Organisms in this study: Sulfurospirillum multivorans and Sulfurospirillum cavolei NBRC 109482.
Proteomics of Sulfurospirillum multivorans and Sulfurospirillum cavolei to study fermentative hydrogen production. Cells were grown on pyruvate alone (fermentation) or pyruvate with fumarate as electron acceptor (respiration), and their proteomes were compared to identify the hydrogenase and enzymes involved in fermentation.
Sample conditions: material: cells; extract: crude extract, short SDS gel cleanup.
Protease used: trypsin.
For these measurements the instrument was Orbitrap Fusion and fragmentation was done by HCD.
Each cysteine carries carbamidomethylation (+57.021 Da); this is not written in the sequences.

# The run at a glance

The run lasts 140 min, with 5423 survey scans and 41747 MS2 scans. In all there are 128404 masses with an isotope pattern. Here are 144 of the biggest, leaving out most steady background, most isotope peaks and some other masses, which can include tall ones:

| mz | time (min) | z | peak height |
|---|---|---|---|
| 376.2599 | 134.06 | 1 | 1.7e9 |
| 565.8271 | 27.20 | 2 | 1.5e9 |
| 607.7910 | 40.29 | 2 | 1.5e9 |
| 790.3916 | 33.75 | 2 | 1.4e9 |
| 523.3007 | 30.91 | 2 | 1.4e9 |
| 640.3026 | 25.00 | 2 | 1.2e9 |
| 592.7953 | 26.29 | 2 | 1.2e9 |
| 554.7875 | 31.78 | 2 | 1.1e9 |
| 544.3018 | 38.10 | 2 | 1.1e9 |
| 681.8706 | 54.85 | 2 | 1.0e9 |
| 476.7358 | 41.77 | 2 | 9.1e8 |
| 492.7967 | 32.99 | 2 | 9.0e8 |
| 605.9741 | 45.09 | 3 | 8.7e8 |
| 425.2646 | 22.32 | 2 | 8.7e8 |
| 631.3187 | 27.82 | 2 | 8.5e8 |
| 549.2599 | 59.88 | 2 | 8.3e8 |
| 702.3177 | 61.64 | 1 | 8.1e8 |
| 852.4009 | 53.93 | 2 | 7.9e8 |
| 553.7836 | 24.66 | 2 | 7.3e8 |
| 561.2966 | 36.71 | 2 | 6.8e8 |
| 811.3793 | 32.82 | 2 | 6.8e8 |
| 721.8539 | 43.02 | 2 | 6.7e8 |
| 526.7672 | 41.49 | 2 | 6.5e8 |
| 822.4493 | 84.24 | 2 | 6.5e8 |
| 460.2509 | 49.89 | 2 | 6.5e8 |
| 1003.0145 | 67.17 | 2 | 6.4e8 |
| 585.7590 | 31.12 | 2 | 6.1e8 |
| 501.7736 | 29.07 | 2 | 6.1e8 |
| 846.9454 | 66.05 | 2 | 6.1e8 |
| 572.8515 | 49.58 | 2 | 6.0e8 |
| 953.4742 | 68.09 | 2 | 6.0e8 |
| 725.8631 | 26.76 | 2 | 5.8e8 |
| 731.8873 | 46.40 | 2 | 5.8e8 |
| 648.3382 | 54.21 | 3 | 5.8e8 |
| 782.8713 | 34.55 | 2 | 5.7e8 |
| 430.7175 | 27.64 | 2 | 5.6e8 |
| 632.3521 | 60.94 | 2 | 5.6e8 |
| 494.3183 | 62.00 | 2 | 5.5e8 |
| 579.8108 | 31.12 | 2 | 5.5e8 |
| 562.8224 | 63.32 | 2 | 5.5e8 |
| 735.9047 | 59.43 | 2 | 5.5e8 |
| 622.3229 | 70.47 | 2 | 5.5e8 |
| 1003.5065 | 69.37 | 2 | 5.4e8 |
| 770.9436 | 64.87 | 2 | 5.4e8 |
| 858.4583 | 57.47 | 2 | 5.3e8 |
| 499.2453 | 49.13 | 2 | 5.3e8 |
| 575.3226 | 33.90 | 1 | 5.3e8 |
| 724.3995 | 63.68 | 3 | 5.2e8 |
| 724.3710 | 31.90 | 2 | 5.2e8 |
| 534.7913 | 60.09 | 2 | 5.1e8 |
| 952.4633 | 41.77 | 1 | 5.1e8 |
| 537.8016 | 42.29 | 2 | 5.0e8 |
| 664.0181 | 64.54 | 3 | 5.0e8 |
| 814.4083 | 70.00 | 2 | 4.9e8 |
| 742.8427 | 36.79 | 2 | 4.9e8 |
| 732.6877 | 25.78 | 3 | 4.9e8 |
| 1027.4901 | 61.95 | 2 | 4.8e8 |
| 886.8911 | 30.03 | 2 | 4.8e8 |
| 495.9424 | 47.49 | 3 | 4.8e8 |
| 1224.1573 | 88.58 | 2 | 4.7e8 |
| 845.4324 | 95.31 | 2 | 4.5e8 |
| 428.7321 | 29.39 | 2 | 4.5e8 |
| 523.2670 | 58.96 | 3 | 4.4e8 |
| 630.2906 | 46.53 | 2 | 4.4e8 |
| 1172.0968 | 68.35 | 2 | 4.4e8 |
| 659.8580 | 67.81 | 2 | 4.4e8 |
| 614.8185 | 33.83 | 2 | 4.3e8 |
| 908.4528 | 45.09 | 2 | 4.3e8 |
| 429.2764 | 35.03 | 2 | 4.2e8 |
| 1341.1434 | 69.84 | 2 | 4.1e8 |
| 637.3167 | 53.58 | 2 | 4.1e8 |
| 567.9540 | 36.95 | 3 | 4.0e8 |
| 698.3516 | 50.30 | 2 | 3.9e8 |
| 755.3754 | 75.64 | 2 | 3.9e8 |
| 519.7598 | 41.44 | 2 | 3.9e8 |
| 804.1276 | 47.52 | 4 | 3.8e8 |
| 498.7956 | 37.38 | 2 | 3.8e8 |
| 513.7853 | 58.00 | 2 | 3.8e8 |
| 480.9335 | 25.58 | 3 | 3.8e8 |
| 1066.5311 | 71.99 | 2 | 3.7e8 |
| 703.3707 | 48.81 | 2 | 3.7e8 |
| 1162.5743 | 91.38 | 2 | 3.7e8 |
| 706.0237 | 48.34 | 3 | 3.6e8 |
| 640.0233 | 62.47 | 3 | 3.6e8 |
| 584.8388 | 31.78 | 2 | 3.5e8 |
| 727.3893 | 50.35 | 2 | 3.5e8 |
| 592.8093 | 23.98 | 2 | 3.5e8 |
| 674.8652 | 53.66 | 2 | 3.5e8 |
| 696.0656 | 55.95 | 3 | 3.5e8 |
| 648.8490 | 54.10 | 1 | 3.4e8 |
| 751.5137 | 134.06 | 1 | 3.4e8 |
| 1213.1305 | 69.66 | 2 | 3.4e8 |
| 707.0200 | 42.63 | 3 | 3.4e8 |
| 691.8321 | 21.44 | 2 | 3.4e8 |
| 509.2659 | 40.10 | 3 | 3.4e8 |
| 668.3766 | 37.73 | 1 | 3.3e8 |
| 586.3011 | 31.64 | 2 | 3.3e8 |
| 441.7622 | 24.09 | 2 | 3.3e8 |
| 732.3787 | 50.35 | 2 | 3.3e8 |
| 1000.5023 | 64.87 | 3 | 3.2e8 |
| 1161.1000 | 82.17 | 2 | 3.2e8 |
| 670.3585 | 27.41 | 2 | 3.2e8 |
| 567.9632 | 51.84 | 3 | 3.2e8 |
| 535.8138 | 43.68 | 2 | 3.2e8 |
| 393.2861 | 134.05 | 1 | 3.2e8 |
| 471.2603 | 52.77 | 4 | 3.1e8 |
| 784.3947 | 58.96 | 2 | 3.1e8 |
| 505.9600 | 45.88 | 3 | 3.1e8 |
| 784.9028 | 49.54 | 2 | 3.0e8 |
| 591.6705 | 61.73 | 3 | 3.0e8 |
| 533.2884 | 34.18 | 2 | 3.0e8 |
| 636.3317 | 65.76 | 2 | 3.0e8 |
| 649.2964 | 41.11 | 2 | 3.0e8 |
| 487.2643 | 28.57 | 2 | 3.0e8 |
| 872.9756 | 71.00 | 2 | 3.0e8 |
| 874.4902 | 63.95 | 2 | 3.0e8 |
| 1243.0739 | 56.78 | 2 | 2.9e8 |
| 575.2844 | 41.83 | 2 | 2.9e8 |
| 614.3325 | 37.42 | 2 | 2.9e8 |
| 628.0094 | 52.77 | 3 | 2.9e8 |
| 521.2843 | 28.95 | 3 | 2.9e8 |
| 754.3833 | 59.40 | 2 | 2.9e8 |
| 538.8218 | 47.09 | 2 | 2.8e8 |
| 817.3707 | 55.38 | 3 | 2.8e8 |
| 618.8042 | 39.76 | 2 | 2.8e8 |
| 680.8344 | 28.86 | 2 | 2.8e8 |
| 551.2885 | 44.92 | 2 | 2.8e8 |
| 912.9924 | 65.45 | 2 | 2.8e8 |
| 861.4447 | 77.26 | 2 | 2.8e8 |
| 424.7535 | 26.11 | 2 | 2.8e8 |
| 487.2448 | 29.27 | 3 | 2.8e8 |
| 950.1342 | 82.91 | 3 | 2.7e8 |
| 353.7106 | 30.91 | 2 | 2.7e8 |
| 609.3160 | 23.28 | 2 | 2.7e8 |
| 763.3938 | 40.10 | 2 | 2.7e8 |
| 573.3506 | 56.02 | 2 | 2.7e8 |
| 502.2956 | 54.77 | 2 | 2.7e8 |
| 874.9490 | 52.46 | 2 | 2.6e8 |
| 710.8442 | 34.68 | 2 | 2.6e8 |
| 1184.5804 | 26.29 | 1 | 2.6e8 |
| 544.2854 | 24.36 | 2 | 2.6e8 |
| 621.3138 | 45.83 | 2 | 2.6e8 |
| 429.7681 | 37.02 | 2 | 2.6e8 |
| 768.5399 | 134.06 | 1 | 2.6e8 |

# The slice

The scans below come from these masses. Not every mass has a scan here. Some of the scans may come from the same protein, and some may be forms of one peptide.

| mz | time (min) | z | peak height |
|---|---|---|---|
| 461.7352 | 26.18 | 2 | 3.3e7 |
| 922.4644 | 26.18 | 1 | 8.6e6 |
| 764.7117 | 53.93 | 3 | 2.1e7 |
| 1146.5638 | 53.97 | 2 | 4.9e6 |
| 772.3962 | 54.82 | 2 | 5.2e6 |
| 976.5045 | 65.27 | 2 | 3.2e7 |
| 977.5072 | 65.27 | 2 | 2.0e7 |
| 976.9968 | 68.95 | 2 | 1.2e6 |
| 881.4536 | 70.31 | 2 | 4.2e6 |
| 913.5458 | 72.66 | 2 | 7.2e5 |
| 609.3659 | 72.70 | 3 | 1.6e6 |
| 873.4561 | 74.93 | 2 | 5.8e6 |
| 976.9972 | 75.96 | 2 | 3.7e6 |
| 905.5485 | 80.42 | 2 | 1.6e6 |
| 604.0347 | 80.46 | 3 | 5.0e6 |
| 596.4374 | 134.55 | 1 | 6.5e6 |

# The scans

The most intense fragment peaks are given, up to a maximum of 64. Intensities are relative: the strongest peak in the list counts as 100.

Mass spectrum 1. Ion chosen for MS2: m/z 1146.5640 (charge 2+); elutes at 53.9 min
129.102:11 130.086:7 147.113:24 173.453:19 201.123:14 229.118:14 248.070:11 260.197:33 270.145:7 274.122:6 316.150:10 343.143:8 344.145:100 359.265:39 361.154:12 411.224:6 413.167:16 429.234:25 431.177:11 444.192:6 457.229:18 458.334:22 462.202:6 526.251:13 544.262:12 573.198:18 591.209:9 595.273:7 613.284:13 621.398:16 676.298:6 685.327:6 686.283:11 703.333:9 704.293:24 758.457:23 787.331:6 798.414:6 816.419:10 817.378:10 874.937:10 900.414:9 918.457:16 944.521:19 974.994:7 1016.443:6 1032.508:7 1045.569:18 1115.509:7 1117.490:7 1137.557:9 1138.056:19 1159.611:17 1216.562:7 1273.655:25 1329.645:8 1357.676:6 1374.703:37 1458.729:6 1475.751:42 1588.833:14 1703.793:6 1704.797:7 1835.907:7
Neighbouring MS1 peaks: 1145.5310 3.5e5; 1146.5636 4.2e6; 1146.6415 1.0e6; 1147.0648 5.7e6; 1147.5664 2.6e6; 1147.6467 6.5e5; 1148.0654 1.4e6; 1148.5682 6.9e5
Best candidate: IDDISCLTTNNTGEHYVVLK (confidence 0.99)
Marked peaks:
129.102 11 y1-H2O
130.086 7 y1-NH3
147.113 24 y1
173.453 19 ?
201.123 14 a2
229.118 14 b2
248.070 11 internal-SC
260.197 33 y2
270.145 7 ?
274.122 6 internal-CL
316.150 10 a3
343.143 8 internal-ISC-H2O
344.145 100 b3
359.265 39 y3
361.154 12 internal-ISC
411.224 6 ?
413.167 16 ?
429.234 25 a4
431.177 11 internal-DDIS
444.192 6 ?
457.229 18 b4
458.334 22 y4
462.202 6 internal-SCLT
526.251 13 b5-H2O
544.262 12 b5
573.198 18 ?
591.209 9 ?
595.273 7 ?
613.284 13 ?
621.398 16 y5
676.298 6 a6
685.327 6 ?
686.283 11 b6-H2O
703.333 9 ?
704.293 24 b6
758.457 23 y6
787.331 6 ?
798.414 6 ?
816.419 10 ?
817.378 10 b7
874.937 10 y15²⁺
900.414 9 b8-H2O
918.457 16 y16²⁺
944.521 19 y8
974.994 7 y17²⁺
1016.443 6 ?
1032.508 7 y18²⁺
1045.569 18 y9
1115.509 7 b10-H2O
1117.490 7 ?
1137.557 9 p-H2O²⁺
1138.056 19 p-NH3²⁺
1159.611 17 y10
1216.562 7 ?
1273.655 25 y11
1329.645 8 ?
1357.676 6 y12-NH3
1374.703 37 y12
1458.729 6 y13-NH3
1475.751 42 y13
1588.833 14 y14
1703.793 6 ?
1704.797 7 ?
1835.907 7 y16

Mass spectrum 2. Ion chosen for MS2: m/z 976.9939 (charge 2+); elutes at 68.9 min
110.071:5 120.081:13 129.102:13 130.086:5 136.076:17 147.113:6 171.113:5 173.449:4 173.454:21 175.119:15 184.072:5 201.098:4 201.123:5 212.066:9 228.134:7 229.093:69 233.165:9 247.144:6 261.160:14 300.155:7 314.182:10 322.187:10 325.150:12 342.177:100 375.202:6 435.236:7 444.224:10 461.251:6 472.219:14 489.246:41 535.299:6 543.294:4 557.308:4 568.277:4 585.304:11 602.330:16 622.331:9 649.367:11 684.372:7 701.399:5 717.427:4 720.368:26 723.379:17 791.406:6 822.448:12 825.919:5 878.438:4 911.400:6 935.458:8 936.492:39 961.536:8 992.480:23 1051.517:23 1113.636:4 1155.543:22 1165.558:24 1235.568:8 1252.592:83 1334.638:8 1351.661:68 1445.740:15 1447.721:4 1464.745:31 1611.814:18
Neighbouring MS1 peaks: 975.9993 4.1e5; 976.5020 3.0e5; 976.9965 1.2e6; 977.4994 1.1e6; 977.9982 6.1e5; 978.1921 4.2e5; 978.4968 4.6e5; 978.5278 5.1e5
Best candidate: NNLFIVSNN[+0.9840]NVTSNVFR (confidence 0.98)
Marked peaks:
110.071 5 ?
120.081 13 F immonium
129.102 13 ?
130.086 5 ?
136.076 17 ?
147.113 6 ?
171.113 5 ?
173.449 4 ?
173.454 21 ?
175.119 15 y1
184.072 5 ?
201.098 4 a2
201.123 5 internal-VT
212.066 9 b2-NH3
228.134 7 internal-NL
229.093 69 b2
233.165 9 internal-LF-CO
247.144 6 internal-VF
261.160 14 internal-LF
300.155 7 ?
314.182 10 a3
322.187 10 y2
325.150 12 b3-NH3
342.177 100 b3
375.202 6 internal-NLF
435.236 7 ?
444.224 10 ?
461.251 6 a4
472.219 14 b4-NH3
489.246 41 b4
535.299 6 y4
543.294 4 ?
557.308 4 ?
568.277 4 ?
585.304 11 b5-NH3
602.330 16 b5
622.331 9 y5
649.367 11 ?
684.372 7 b6-NH3
701.399 5 b6
717.427 4 ?
720.368 26 ?
723.379 17 y6
791.406 6 ?
822.448 12 y7
825.919 5 ?
878.438 4 ?
911.400 6 ?
935.458 8 ?
936.492 39 y8
961.536 8 ?
992.480 23 ?
1051.517 23 y9
1113.636 4 ?
1155.543 22 ?
1165.558 24 y10
1235.568 8 y11-NH3
1252.592 83 y11
1334.638 8 y12-NH3
1351.661 68 y12
1445.740 15 ?
1447.721 4 y13-NH3
1464.745 31 y13
1611.814 18 y14

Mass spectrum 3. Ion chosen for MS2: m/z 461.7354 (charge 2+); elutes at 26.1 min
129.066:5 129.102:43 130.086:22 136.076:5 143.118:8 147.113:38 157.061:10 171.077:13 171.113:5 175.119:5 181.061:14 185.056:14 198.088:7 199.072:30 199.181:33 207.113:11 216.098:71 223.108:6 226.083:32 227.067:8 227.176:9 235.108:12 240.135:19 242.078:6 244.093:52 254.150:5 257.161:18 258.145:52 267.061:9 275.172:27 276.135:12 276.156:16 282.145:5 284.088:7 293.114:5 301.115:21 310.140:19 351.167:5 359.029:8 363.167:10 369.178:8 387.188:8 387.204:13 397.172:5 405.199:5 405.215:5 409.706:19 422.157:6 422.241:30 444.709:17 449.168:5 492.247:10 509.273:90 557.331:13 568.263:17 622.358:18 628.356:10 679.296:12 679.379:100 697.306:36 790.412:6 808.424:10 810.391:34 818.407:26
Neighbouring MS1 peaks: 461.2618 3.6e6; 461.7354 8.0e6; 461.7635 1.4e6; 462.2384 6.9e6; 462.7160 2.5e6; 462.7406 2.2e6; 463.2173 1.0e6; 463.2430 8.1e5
Best candidate: NEGISFQK (confidence 0.99)
Marked peaks:
129.066 5 ?
129.102 43 y1-H2O
130.086 22 y1-NH3
136.076 5 ?
143.118 8 internal-GI-CO
147.113 38 y1
157.061 10 ?
171.077 13 ?
171.113 5 internal-GI
175.119 5 ?
181.061 14 ?
185.056 14 ?
198.088 7 ?
199.072 30 ?
199.181 33 ?
207.113 11 internal-SF-CO
216.098 71 a2
223.108 6 ?
226.083 32 b2-H2O
227.067 8 b2-NH3
227.176 9 ?
235.108 12 internal-SF
240.135 19 ?
242.078 6 ?
244.093 52 b2
254.150 5 ?
257.161 18 y2-H2O
258.145 52 y2-NH3
267.061 9 ?
275.172 27 y2
276.135 12 internal-FQ
276.156 16 ?
282.145 5 ?
284.088 7 b3-NH3
293.114 5 ?
301.115 21 b3
310.140 19 ?
351.167 5 ?
359.029 8 ?
363.167 10 internal-SFQ
369.178 8 ?
387.188 8 internal-EGIS
387.204 13 ?
397.172 5 b4-NH3
405.199 5 ?
405.215 5 y3-NH3
409.706 19 ?
422.157 6 ?
422.241 30 y3
444.709 17 ?
449.168 5 ?
492.247 10 y4-NH3
509.273 90 y4
557.331 13 ?
568.263 17 ?
622.358 18 y5
628.356 10 ?
679.296 12 ?
679.379 100 y6
697.306 36 ?
790.412 6 y7-H2O
808.424 10 y7
810.391 34 ?
818.407 26 ?

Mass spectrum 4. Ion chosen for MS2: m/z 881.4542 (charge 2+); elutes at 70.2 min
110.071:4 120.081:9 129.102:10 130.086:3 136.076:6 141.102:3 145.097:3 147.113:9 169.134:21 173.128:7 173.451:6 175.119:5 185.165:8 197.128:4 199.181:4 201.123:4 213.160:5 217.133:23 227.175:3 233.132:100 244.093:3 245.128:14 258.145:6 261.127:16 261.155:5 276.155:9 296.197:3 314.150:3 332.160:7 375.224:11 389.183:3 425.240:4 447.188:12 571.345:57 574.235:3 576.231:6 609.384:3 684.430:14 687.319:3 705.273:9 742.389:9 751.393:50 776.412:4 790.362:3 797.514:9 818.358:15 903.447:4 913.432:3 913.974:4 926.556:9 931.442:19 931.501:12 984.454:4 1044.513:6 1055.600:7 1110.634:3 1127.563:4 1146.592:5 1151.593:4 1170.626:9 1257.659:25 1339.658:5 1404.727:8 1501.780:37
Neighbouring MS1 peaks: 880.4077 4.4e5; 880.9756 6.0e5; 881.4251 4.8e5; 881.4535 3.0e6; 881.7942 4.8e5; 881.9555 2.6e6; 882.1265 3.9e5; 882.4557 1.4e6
Best candidate: M[+15.9949]IPFSDEELLPVVEK (confidence 0.99)
Marked peaks:
110.071 4 ?
120.081 9 F immonium
129.102 10 y1-H2O
130.086 3 y1-NH3
136.076 6 ?
141.102 3 ?
145.097 3 ?
147.113 9 y1
169.134 21 ?
173.128 7 ?
173.451 6 ?
175.119 5 ?
185.165 8 ?
197.128 4 b2-CH4SO
199.181 4 internal-LL-CO
201.123 4 ?
213.160 5 ?
217.133 23 internal-PF-CO
227.175 3 internal-LL
233.132 100 a2
244.093 3 ?
245.128 14 internal-PF
258.145 6 y2-H2O
261.127 16 b2
261.155 5 ?
276.155 9 y2
296.197 3 internal-PVV
314.150 3 internal-PFS-H2O
332.160 7 internal-PFS
375.224 11 y3
389.183 3 ?
425.240 4 internal-PVVE
447.188 12 internal-PFSD
571.345 57 y5
574.235 3 ?
576.231 6 internal-PFSDE
609.384 3 ?
684.430 14 y6
687.319 3 ?
705.273 9 internal-PFSDEE
742.389 9 y13-H2O²⁺
751.393 50 y13²⁺
776.412 4 ?
790.362 3 ?
797.514 9 y7
818.358 15 ?
903.447 4 ?
913.432 3 ?
913.974 4 ?
926.556 9 y8
931.442 19 ?
931.501 12 ?
984.454 4 ?
1044.513 6 ?
1055.600 7 y9
1110.634 3 ?
1127.563 4 b10-CH4SO
1146.592 5 ?
1151.593 4 ?
1170.626 9 y10
1257.659 25 y11
1339.658 5 ?
1404.727 8 y12
1501.780 37 y13

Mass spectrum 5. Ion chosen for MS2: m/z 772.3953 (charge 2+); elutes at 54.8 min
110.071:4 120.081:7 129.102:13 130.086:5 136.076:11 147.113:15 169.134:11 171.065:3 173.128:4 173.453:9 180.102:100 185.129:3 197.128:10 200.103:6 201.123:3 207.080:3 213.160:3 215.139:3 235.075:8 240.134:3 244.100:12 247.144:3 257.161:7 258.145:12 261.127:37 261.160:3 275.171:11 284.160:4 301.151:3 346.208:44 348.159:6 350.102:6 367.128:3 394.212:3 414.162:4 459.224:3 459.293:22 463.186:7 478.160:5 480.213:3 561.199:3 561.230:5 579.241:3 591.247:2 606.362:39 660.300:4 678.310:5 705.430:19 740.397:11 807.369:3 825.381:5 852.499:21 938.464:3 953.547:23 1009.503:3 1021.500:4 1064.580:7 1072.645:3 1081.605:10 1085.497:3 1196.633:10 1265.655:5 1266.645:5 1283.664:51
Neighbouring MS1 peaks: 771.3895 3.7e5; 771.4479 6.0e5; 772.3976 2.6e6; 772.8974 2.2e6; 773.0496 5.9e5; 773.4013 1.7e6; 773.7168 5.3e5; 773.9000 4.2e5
Best candidate: IM[+15.9949]SDQTFVFIAQK (confidence 0.99)
Marked peaks:
110.071 4 ?
120.081 7 F immonium
129.102 13 y1-H2O
130.086 5 y1-NH3
136.076 11 ?
147.113 15 y1
169.134 11 ?
171.065 3 ?
173.128 4 ?
173.453 9 ?
180.102 100 ?
185.129 3 internal-IA
197.128 10 b2-CH4SO
200.103 6 internal-AQ
201.123 3 ?
207.080 3 internal-M[+15.9949]S-CO
213.160 3 ?
215.139 3 ?
235.075 8 internal-M[+15.9949]S
240.134 3 ?
244.100 12 ?
247.144 3 internal-FV
257.161 7 y2-H2O
258.145 12 y2-NH3
261.127 37 b2
261.160 3 internal-FI
275.171 11 y2
284.160 4 b3-CH4SO
301.151 3 ?
346.208 44 y3
348.159 6 b3
350.102 6 internal-M[+15.9949]SD
367.128 3 ?
394.212 3 internal-FVF
414.162 4 ?
459.224 3 ?
459.293 22 y4
463.186 7 b4
478.160 5 internal-M[+15.9949]SDQ
480.213 3 ?
561.199 3 ?
561.230 5 ?
579.241 3 ?
591.247 2 b5
606.362 39 y5
660.300 4 ?
678.310 5 ?
705.430 19 y6
740.397 11 p-CH4SO²⁺
807.369 3 ?
825.381 5 ?
852.499 21 y7
938.464 3 ?
953.547 23 y8
1009.503 3 ?
1021.500 4 b9-CH4SO
1064.580 7 y9-NH3
1072.645 3 ?
1081.605 10 y9
1085.497 3 b9
1196.633 10 y10
1265.655 5 y11-H2O
1266.645 5 y11-NH3
1283.664 51 y11

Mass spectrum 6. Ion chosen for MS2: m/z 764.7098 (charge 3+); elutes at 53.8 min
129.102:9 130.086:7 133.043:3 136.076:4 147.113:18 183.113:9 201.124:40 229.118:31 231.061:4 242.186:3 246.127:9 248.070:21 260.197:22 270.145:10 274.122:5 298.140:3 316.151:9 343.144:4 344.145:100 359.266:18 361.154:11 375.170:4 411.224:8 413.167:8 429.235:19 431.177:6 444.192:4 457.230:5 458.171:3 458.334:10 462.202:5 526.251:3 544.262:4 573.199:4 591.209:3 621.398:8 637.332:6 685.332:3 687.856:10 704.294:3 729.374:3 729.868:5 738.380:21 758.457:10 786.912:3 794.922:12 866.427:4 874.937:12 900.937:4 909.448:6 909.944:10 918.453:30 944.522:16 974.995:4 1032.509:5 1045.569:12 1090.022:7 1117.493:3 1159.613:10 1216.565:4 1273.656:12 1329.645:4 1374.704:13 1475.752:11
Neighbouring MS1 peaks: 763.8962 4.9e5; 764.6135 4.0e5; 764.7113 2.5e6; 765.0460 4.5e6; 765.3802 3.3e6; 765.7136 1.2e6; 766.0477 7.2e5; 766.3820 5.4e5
The same neutral mass as scan 1, at another charge and at about the same time. Shared peaks include that scan's y10, y11, y12, y13, y15²⁺, y16²⁺, y17²⁺ and y18²⁺.
Best candidate: IDDISCLTTNNTGEHYVVLK (confidence 0.99)
Marked peaks:
129.102 9 y1-H2O
130.086 7 y1-NH3
133.043 3 C(cam) immonium
136.076 4 Y immonium
147.113 18 y1
183.113 9 ?
201.124 40 a2
229.118 31 b2
231.061 4 internal-DD
242.186 3 y2-H2O
246.127 9 internal-CL-CO
248.070 21 internal-SC
260.197 22 y2
270.145 10 ?
274.122 5 internal-CL
298.140 3 ?
316.151 9 a3
343.144 4 internal-ISC-H2O
344.145 100 b3
359.266 18 y3
361.154 11 internal-ISC
375.170 4 internal-CLT
411.224 8 ?
413.167 8 ?
429.235 19 a4
431.177 6 internal-DDIS
444.192 4 ?
457.230 5 b4
458.171 3 ?
458.334 10 y4
462.202 5 internal-SCLT
526.251 3 b5-H2O
544.262 4 b5
573.199 4 ?
591.209 3 ?
621.398 8 y5
637.332 6 y11²⁺
685.332 3 ?
687.856 10 y12²⁺
704.294 3 b6
729.374 3 y13-H2O²⁺
729.868 5 y13-NH3²⁺
738.380 21 y13²⁺
758.457 10 y6
786.912 3 ?
794.922 12 y14²⁺
866.427 4 y15-NH3²⁺
874.937 12 y15²⁺
900.937 4 ?
909.448 6 y16-H2O²⁺
909.944 10 y16-NH3²⁺
918.453 30 y16²⁺
944.522 16 y8
974.995 4 y17²⁺
1032.509 5 y18²⁺
1045.569 12 y9
1090.022 7 y19²⁺
1117.493 3 ?
1159.613 10 y10
1216.565 4 ?
1273.656 12 y11
1329.645 4 ?
1374.704 13 y12
1475.752 11 y13

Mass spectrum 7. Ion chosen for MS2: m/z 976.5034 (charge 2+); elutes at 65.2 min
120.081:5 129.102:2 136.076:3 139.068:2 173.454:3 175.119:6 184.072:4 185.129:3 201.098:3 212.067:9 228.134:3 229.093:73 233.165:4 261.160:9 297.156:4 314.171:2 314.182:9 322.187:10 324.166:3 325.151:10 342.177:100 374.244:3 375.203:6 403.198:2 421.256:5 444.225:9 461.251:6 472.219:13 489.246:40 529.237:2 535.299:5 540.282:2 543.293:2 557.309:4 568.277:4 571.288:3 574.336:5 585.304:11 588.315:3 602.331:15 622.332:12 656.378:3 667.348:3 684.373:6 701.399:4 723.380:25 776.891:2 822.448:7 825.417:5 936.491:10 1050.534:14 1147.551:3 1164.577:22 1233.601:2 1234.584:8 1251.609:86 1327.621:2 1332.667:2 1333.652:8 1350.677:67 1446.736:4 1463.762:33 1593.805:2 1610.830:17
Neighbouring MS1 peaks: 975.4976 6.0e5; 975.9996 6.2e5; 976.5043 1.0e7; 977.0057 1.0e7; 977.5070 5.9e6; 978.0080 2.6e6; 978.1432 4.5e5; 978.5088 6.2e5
Relative to scan 2, the neutral mass is about 0.98 Da lighter. The peaks in common include scan 2's b6, y1, y2, y4, y5, y6, y7 and y8. Shifted by that mass: that scan's y9 to 1050.534, y10 to 1164.577, y11 to 1251.609, y12 to 1350.677, y13 to 1463.762.
Best candidate: NNLFIVSNNNVTSNVFR (confidence 0.99)
Marked peaks:
120.081 5 F immonium
129.102 2 ?
136.076 3 ?
139.068 2 ?
173.454 3 ?
175.119 6 y1
184.072 4 ?
185.129 3 ?
201.098 3 a2
212.067 9 b2-NH3
228.134 3 internal-NL
229.093 73 b2
233.165 4 internal-LF-CO
261.160 9 internal-LF
297.156 4 ?
314.171 2 ?
314.182 9 a3
322.187 10 y2
324.166 3 b3-H2O
325.151 10 b3-NH3
342.177 100 b3
374.244 3 internal-LFI
375.203 6 internal-NLF
403.198 2 ?
421.256 5 y3
444.225 9 ?
461.251 6 a4
472.219 13 b4-NH3
489.246 40 b4
529.237 2 ?
535.299 5 y4
540.282 2 ?
543.293 2 ?
557.309 4 ?
568.277 4 ?
571.288 3 ?
574.336 5 a5
585.304 11 b5-NH3
588.315 3 ?
602.331 15 b5
622.332 12 y5
656.378 3 ?
667.348 3 ?
684.373 6 b6-NH3
701.399 4 b6
723.380 25 y6
776.891 2 ?
822.448 7 y7
825.417 5 ?
936.491 10 y8
1050.534 14 y9
1147.551 3 y10-NH3
1164.577 22 y10
1233.601 2 y11-H2O
1234.584 8 y11-NH3
1251.609 86 y11
1327.621 2 ?
1332.667 2 y12-H2O
1333.652 8 y12-NH3
1350.677 67 y12
1446.736 4 y13-NH3
1463.762 33 y13
1593.805 2 y14-NH3
1610.830 17 y14

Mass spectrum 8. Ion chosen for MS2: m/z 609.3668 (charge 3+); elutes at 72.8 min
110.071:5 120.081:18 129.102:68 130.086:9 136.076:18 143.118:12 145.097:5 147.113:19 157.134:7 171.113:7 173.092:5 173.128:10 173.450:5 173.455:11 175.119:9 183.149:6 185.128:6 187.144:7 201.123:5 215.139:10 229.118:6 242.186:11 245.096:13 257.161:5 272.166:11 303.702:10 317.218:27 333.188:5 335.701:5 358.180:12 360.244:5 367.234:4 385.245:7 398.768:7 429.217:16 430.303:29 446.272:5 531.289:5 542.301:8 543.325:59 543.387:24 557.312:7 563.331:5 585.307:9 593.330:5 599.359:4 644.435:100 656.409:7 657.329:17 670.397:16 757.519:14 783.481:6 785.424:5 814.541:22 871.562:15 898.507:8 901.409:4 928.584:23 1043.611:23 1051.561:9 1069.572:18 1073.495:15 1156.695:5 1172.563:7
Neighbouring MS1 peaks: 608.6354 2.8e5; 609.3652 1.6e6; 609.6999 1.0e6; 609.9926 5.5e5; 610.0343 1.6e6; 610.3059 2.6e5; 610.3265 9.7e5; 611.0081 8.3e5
Best candidate: IKPM[+15.9949]LALDGGGLTLLGIK (confidence 0.99)
Marked peaks:
110.071 5 ?
120.081 18 ?
129.102 68 y1-H2O
130.086 9 y1-NH3
136.076 18 ?
143.118 12 internal-GL-CO
145.097 5 ?
147.113 19 y1
157.134 7 internal-LA-CO
171.113 7 internal-GL
173.092 5 ?
173.128 10 ?
173.450 5 ?
173.455 11 ?
175.119 9 ?
183.149 6 ?
185.128 6 internal-LA
187.144 7 internal-LT-CO
201.123 5 internal-LD-CO
215.139 10 internal-LT
229.118 6 internal-LD
242.186 11 b2
245.096 13 internal-PM[+15.9949]
257.161 5 ?
272.166 11 ?
303.702 10 ?
317.218 27 y3
333.188 5 ?
335.701 5 b6²⁺
358.180 12 internal-PM[+15.9949]L
360.244 5 ?
367.234 4 ?
385.245 7 internal-GLTL
398.768 7 y8-H2O²⁺
429.217 16 internal-PM[+15.9949]LA
430.303 29 y4
446.272 5 ?
531.289 5 ?
542.301 8 internal-PM[+15.9949]LAL
543.325 59 ?
543.387 24 y5
557.312 7 ?
563.331 5 ?
585.307 9 ?
593.330 5 ?
599.359 4 b5
644.435 100 y6
656.409 7 ?
657.329 17 internal-PM[+15.9949]LALD
670.397 16 b6
757.519 14 y7
783.481 6 b7
785.424 5 ?
814.541 22 y8
871.562 15 y9
898.507 8 b8
901.409 4 ?
928.584 23 y10
1043.611 23 y11
1051.561 9 b11-H2O
1069.572 18 b11
1073.495 15 ?
1156.695 5 y12
1172.563 7 ?

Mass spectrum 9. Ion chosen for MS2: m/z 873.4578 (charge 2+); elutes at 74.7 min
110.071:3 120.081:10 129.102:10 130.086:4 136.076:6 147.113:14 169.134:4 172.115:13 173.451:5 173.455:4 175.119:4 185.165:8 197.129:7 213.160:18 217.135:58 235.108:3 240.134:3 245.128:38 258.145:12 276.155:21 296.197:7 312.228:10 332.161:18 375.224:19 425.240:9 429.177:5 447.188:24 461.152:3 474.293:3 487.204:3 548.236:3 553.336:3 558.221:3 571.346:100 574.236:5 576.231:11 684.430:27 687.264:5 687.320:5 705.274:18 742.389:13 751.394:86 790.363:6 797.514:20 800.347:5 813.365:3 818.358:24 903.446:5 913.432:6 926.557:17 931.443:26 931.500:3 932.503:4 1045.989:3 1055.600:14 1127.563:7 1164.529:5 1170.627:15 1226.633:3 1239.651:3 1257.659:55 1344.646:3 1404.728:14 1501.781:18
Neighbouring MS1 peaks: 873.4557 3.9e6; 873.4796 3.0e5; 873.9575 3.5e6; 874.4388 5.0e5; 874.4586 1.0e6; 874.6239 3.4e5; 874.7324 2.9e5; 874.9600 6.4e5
Relative to scan 4, this peptide measures about 15.99 Da lighter. Shared peaks include scan 4's y7, y8, y9, y10, y11, y12, y13 and y13²⁺.
Best candidate: MIPFSDEELLPVVEK (confidence 0.99)
Marked peaks:
110.071 3 ?
120.081 10 F immonium
129.102 10 y1-H2O
130.086 4 y1-NH3
136.076 6 ?
147.113 14 y1
169.134 4 internal-PV-CO
172.115 13 ?
173.451 5 ?
173.455 4 ?
175.119 4 ?
185.165 8 ?
197.129 7 internal-PV
213.160 18 ?
217.135 58 a2
235.108 3 internal-FS
240.134 3 ?
245.128 38 internal-PF
258.145 12 y2-H2O
276.155 21 y2
296.197 7 internal-PVV
312.228 10 ?
332.161 18 internal-PFS
375.224 19 y3
425.240 9 internal-PVVE
429.177 5 ?
447.188 24 internal-PFSD
461.152 3 internal-SDEE
474.293 3 y4
487.204 3 internal-DEEL
548.236 3 ?
553.336 3 y5-H2O
558.221 3 ?
571.346 100 y5
574.236 5 ?
576.231 11 internal-PFSDE
684.430 27 y6
687.264 5 ?
687.320 5 ?
705.274 18 internal-PFSDEE
742.389 13 y13-H2O²⁺
751.394 86 y13²⁺
790.363 6 ?
797.514 20 y7
800.347 5 ?
813.365 3 ?
818.358 24 ?
903.446 5 ?
913.432 6 ?
926.557 17 y8
931.443 26 ?
931.500 3 ?
932.503 4 ?
1045.989 3 ?
1055.600 14 y9
1127.563 7 ?
1164.529 5 ?
1170.627 15 y10
1226.633 3 ?
1239.651 3 y11-H2O
1257.659 55 y11
1344.646 3 ?
1404.728 14 y12
1501.781 18 y13

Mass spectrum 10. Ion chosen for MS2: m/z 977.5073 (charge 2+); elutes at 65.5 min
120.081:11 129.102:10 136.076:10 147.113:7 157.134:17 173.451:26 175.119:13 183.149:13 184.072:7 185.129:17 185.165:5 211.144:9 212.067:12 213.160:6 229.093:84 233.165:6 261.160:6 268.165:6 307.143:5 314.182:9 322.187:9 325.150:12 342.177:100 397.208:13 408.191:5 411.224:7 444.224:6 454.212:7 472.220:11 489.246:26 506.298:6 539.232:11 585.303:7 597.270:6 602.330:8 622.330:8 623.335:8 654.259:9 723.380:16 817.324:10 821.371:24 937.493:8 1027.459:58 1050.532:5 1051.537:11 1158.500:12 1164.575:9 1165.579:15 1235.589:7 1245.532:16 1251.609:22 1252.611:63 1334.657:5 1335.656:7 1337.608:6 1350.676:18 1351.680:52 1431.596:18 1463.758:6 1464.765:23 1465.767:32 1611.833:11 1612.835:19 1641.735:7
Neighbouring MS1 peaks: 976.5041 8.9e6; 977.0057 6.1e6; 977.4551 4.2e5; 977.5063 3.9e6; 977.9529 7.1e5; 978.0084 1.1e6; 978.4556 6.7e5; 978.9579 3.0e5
Best candidate: NNLFIVSNNNVTSNVFR selected as M+2 (confidence 0.99)
Marked peaks:
120.081 11 F immonium
129.102 10 ?
136.076 10 ?
147.113 7 ?
157.134 17 ?
173.451 26 ?
175.119 13 y1
183.149 13 ?
184.072 7 ?
185.129 17 ?
185.165 5 ?
211.144 9 ?
212.067 12 b2-NH3
213.160 6 ?
229.093 84 b2
233.165 6 ?
261.160 6 ?
268.165 6 ?
307.143 5 ?
314.182 9 a3
322.187 9 y2
325.150 12 b3-NH3
342.177 100 b3
397.208 13 ?
408.191 5 ?
411.224 7 ?
444.224 6 ?
454.212 7 ?
472.220 11 b4-NH3
489.246 26 b4
506.298 6 ?
539.232 11 ?
585.303 7 b5-NH3
597.270 6 ?
602.330 8 b5
622.330 8 y5
623.335 8 y5 isotope
654.259 9 ?
723.380 16 y6
817.324 10 ?
821.371 24 ?
937.493 8 ?
1027.459 58 ?
1050.532 5 y9
1051.537 11 y9 isotope
1158.500 12 ?
1164.575 9 y10
1165.579 15 y10 isotope
1235.589 7 ?
1245.532 16 ?
1251.609 22 y11
1252.611 63 y11 isotope
1334.657 5 ?
1335.656 7 ?
1337.608 6 ?
1350.676 18 y12
1351.680 52 y12 isotope
1431.596 18 ?
1463.758 6 y13
1464.765 23 y13 isotope
1465.767 32 y13 2nd isotope
1611.833 11 ?
1612.835 19 ?
1641.735 7 ?

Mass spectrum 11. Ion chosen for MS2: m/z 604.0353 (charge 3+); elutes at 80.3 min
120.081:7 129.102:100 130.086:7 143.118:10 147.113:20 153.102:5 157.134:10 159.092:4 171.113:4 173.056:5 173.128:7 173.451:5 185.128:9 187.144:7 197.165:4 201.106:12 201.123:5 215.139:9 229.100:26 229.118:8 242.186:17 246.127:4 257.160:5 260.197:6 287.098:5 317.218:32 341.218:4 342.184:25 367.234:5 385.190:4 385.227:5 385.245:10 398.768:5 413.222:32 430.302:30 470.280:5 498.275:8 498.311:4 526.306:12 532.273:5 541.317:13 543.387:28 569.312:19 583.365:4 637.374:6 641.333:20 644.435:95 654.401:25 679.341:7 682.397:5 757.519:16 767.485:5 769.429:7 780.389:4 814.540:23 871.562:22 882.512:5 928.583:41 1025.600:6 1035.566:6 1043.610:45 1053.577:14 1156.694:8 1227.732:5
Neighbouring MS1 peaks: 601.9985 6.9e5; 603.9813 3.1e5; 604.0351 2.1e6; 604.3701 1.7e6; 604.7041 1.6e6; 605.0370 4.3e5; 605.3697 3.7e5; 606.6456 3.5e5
Against scan 8, the neutral mass is about 15.99 Da lighter. The peaks in common include that scan's y5, y6, y7, y8, y9, y10, y11 and y12. Moved by the same mass: scan 8's b5 to 583.365, b6 to 654.401, b7 to 767.485, b8 to 882.512, b11 to 1053.577.
Best candidate: IKPMLALDGGGLTLLGIK (confidence 0.99)
Marked peaks:
120.081 7 ?
129.102 100 y1-H2O
130.086 7 y1-NH3
143.118 10 internal-GL-CO
147.113 20 y1
153.102 5 ?
157.134 10 internal-LA-CO
159.092 4 ?
171.113 4 internal-GL
173.056 5 internal-DG
173.128 7 ?
173.451 5 ?
185.128 9 internal-LA
187.144 7 internal-LT-CO
197.165 4 ?
201.106 12 internal-PM-CO
201.123 5 internal-LD-CO
215.139 9 internal-LT
229.100 26 internal-PM
229.118 8 internal-LD
242.186 17 b2
246.127 4 ?
257.160 5 ?
260.197 6 y2
287.098 5 internal-DGGG
317.218 32 y3
341.218 4 ?
342.184 25 internal-PML
367.234 5 ?
385.190 4 ?
385.227 5 ?
385.245 10 internal-GLTL
398.768 5 y8-H2O²⁺
413.222 32 internal-PMLA
430.302 30 y4
470.280 5 b4
498.275 8 ?
498.311 4 ?
526.306 12 internal-PMLAL
532.273 5 ?
541.317 13 ?
543.387 28 y5
569.312 19 ?
583.365 4 b5
637.374 6 b6-NH3
641.333 20 internal-PMLALD
644.435 95 y6
654.401 25 b6
679.341 7 ?
682.397 5 ?
757.519 16 y7
767.485 5 b7
769.429 7 ?
780.389 4 ?
814.540 23 y8
871.562 22 y9
882.512 5 b8
928.583 41 y10
1025.600 6 y11-H2O
1035.566 6 b11-H2O
1043.610 45 y11
1053.577 14 b11
1156.694 8 y12
1227.732 5 y13

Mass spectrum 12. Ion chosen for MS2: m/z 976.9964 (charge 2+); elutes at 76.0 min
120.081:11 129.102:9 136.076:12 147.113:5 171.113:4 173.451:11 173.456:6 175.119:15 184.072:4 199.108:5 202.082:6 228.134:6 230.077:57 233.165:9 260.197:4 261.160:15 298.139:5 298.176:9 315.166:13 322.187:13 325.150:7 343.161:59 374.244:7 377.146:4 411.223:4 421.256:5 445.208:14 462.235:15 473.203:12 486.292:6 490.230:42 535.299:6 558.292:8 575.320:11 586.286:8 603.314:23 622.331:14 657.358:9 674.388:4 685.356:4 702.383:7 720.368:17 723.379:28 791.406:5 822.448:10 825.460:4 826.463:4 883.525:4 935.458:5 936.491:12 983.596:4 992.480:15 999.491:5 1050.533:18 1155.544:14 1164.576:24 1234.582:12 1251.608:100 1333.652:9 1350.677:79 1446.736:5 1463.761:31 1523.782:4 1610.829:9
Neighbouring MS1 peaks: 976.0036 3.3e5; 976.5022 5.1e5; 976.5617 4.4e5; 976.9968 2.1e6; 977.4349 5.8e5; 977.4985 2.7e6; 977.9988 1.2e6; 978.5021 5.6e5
The same precursor as scan 2, but 7 min later. A modification may sit on another residue here, which would move the fragments between the two sites. Recurring here: that scan's y1, y2, y4, y5, y6, y7 and y8.
Best candidate: NN[+0.9840]LFIVSNNNVTSNVFR (confidence 0.95)
Marked peaks:
120.081 11 F immonium
129.102 9 ?
136.076 12 ?
147.113 5 ?
171.113 4 ?
173.451 11 ?
173.456 6 ?
175.119 15 y1
184.072 4 ?
199.108 5 ?
202.082 6 a2
228.134 6 ?
230.077 57 b2
233.165 9 internal-LF-CO
260.197 4 ?
261.160 15 internal-LF
298.139 5 ?
298.176 9 ?
315.166 13 a3
322.187 13 y2
325.150 7 b3-H2O
343.161 59 b3
374.244 7 internal-LFI
377.146 4 ?
411.223 4 ?
421.256 5 y3
445.208 14 ?
462.235 15 a4
473.203 12 b4-NH3
486.292 6 ?
490.230 42 b4
535.299 6 y4
558.292 8 ?
575.320 11 a5
586.286 8 b5-NH3
603.314 23 b5
622.331 14 y5
657.358 9 ?
674.388 4 a6
685.356 4 b6-NH3
702.383 7 b6
720.368 17 ?
723.379 28 y6
791.406 5 ?
822.448 10 y7
825.460 4 ?
826.463 4 ?
883.525 4 ?
935.458 5 ?
936.491 12 y8
983.596 4 ?
992.480 15 ?
999.491 5 b9-H2O
1050.533 18 y9
1155.544 14 ?
1164.576 24 y10
1234.582 12 y11-NH3
1251.608 100 y11
1333.652 9 y12-NH3
1350.677 79 y12
1446.736 5 y13-NH3
1463.761 31 y13
1523.782 4 ?
1610.829 9 y14

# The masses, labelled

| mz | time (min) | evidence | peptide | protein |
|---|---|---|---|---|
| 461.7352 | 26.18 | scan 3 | NEGISFQK | Periplasmic protein (A0AA86ALM4) |
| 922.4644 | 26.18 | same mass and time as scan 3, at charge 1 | NEGISFQK | Periplasmic protein (A0AA86ALM4) |
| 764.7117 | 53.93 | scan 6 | IDDISCLTTNNTGEHYVVLK | Periplasmic protein (A0AA86ALM4) |
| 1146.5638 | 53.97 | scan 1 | IDDISCLTTNNTGEHYVVLK | Periplasmic protein (A0AA86ALM4) |
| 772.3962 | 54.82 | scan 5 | IM[+15.9949]SDQTFVFIAQK | Periplasmic protein (A0AA86ALM4) |
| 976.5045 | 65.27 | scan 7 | NNLFIVSNNNVTSNVFR | Periplasmic protein (A0AA86ALM4) |
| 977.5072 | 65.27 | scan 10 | NNLFIVSNNNVTSNVFR selected as M+2 | Periplasmic protein (A0AA86ALM4) |
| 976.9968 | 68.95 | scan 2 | NNLFIVSNN[+0.9840]NVTSNVFR | Periplasmic protein (A0AA86ALM4) |
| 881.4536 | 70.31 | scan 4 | M[+15.9949]IPFSDEELLPVVEK | NifU-like domain-containing protein (A0AA86E3K4) |
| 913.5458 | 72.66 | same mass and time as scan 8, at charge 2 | IKPM[+15.9949]LALDGGGLTLLGIK | NifU-like domain-containing protein (A0AA86E3K4) |
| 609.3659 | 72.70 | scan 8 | IKPM[+15.9949]LALDGGGLTLLGIK | NifU-like domain-containing protein (A0AA86E3K4) |
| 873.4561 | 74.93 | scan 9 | MIPFSDEELLPVVEK | NifU-like domain-containing protein (A0AA86E3K4) |
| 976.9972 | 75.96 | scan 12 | NN[+0.9840]LFIVSNNNVTSNVFR | Periplasmic protein (A0AA86ALM4) |
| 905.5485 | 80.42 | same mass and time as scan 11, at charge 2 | IKPMLALDGGGLTLLGIK | NifU-like domain-containing protein (A0AA86E3K4) |
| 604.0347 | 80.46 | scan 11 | IKPMLALDGGGLTLLGIK | NifU-like domain-containing protein (A0AA86E3K4) |
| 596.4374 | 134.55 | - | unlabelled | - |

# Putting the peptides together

- Scans 1, 2, 3, 5, 6, 7, 10 and 12: 4 peptides of Periplasmic protein (SMUL_1845, A0AA86ALM4). These scans cover residues 18-62 and 70-82 of its 91 residues.
- Scans 4, 8, 9 and 11: 2 peptides of NifU-like domain-containing protein (SMUL_2676, A0AA86E3K4). These scans cover residues 1-15 and 20-37 of its 93 residues.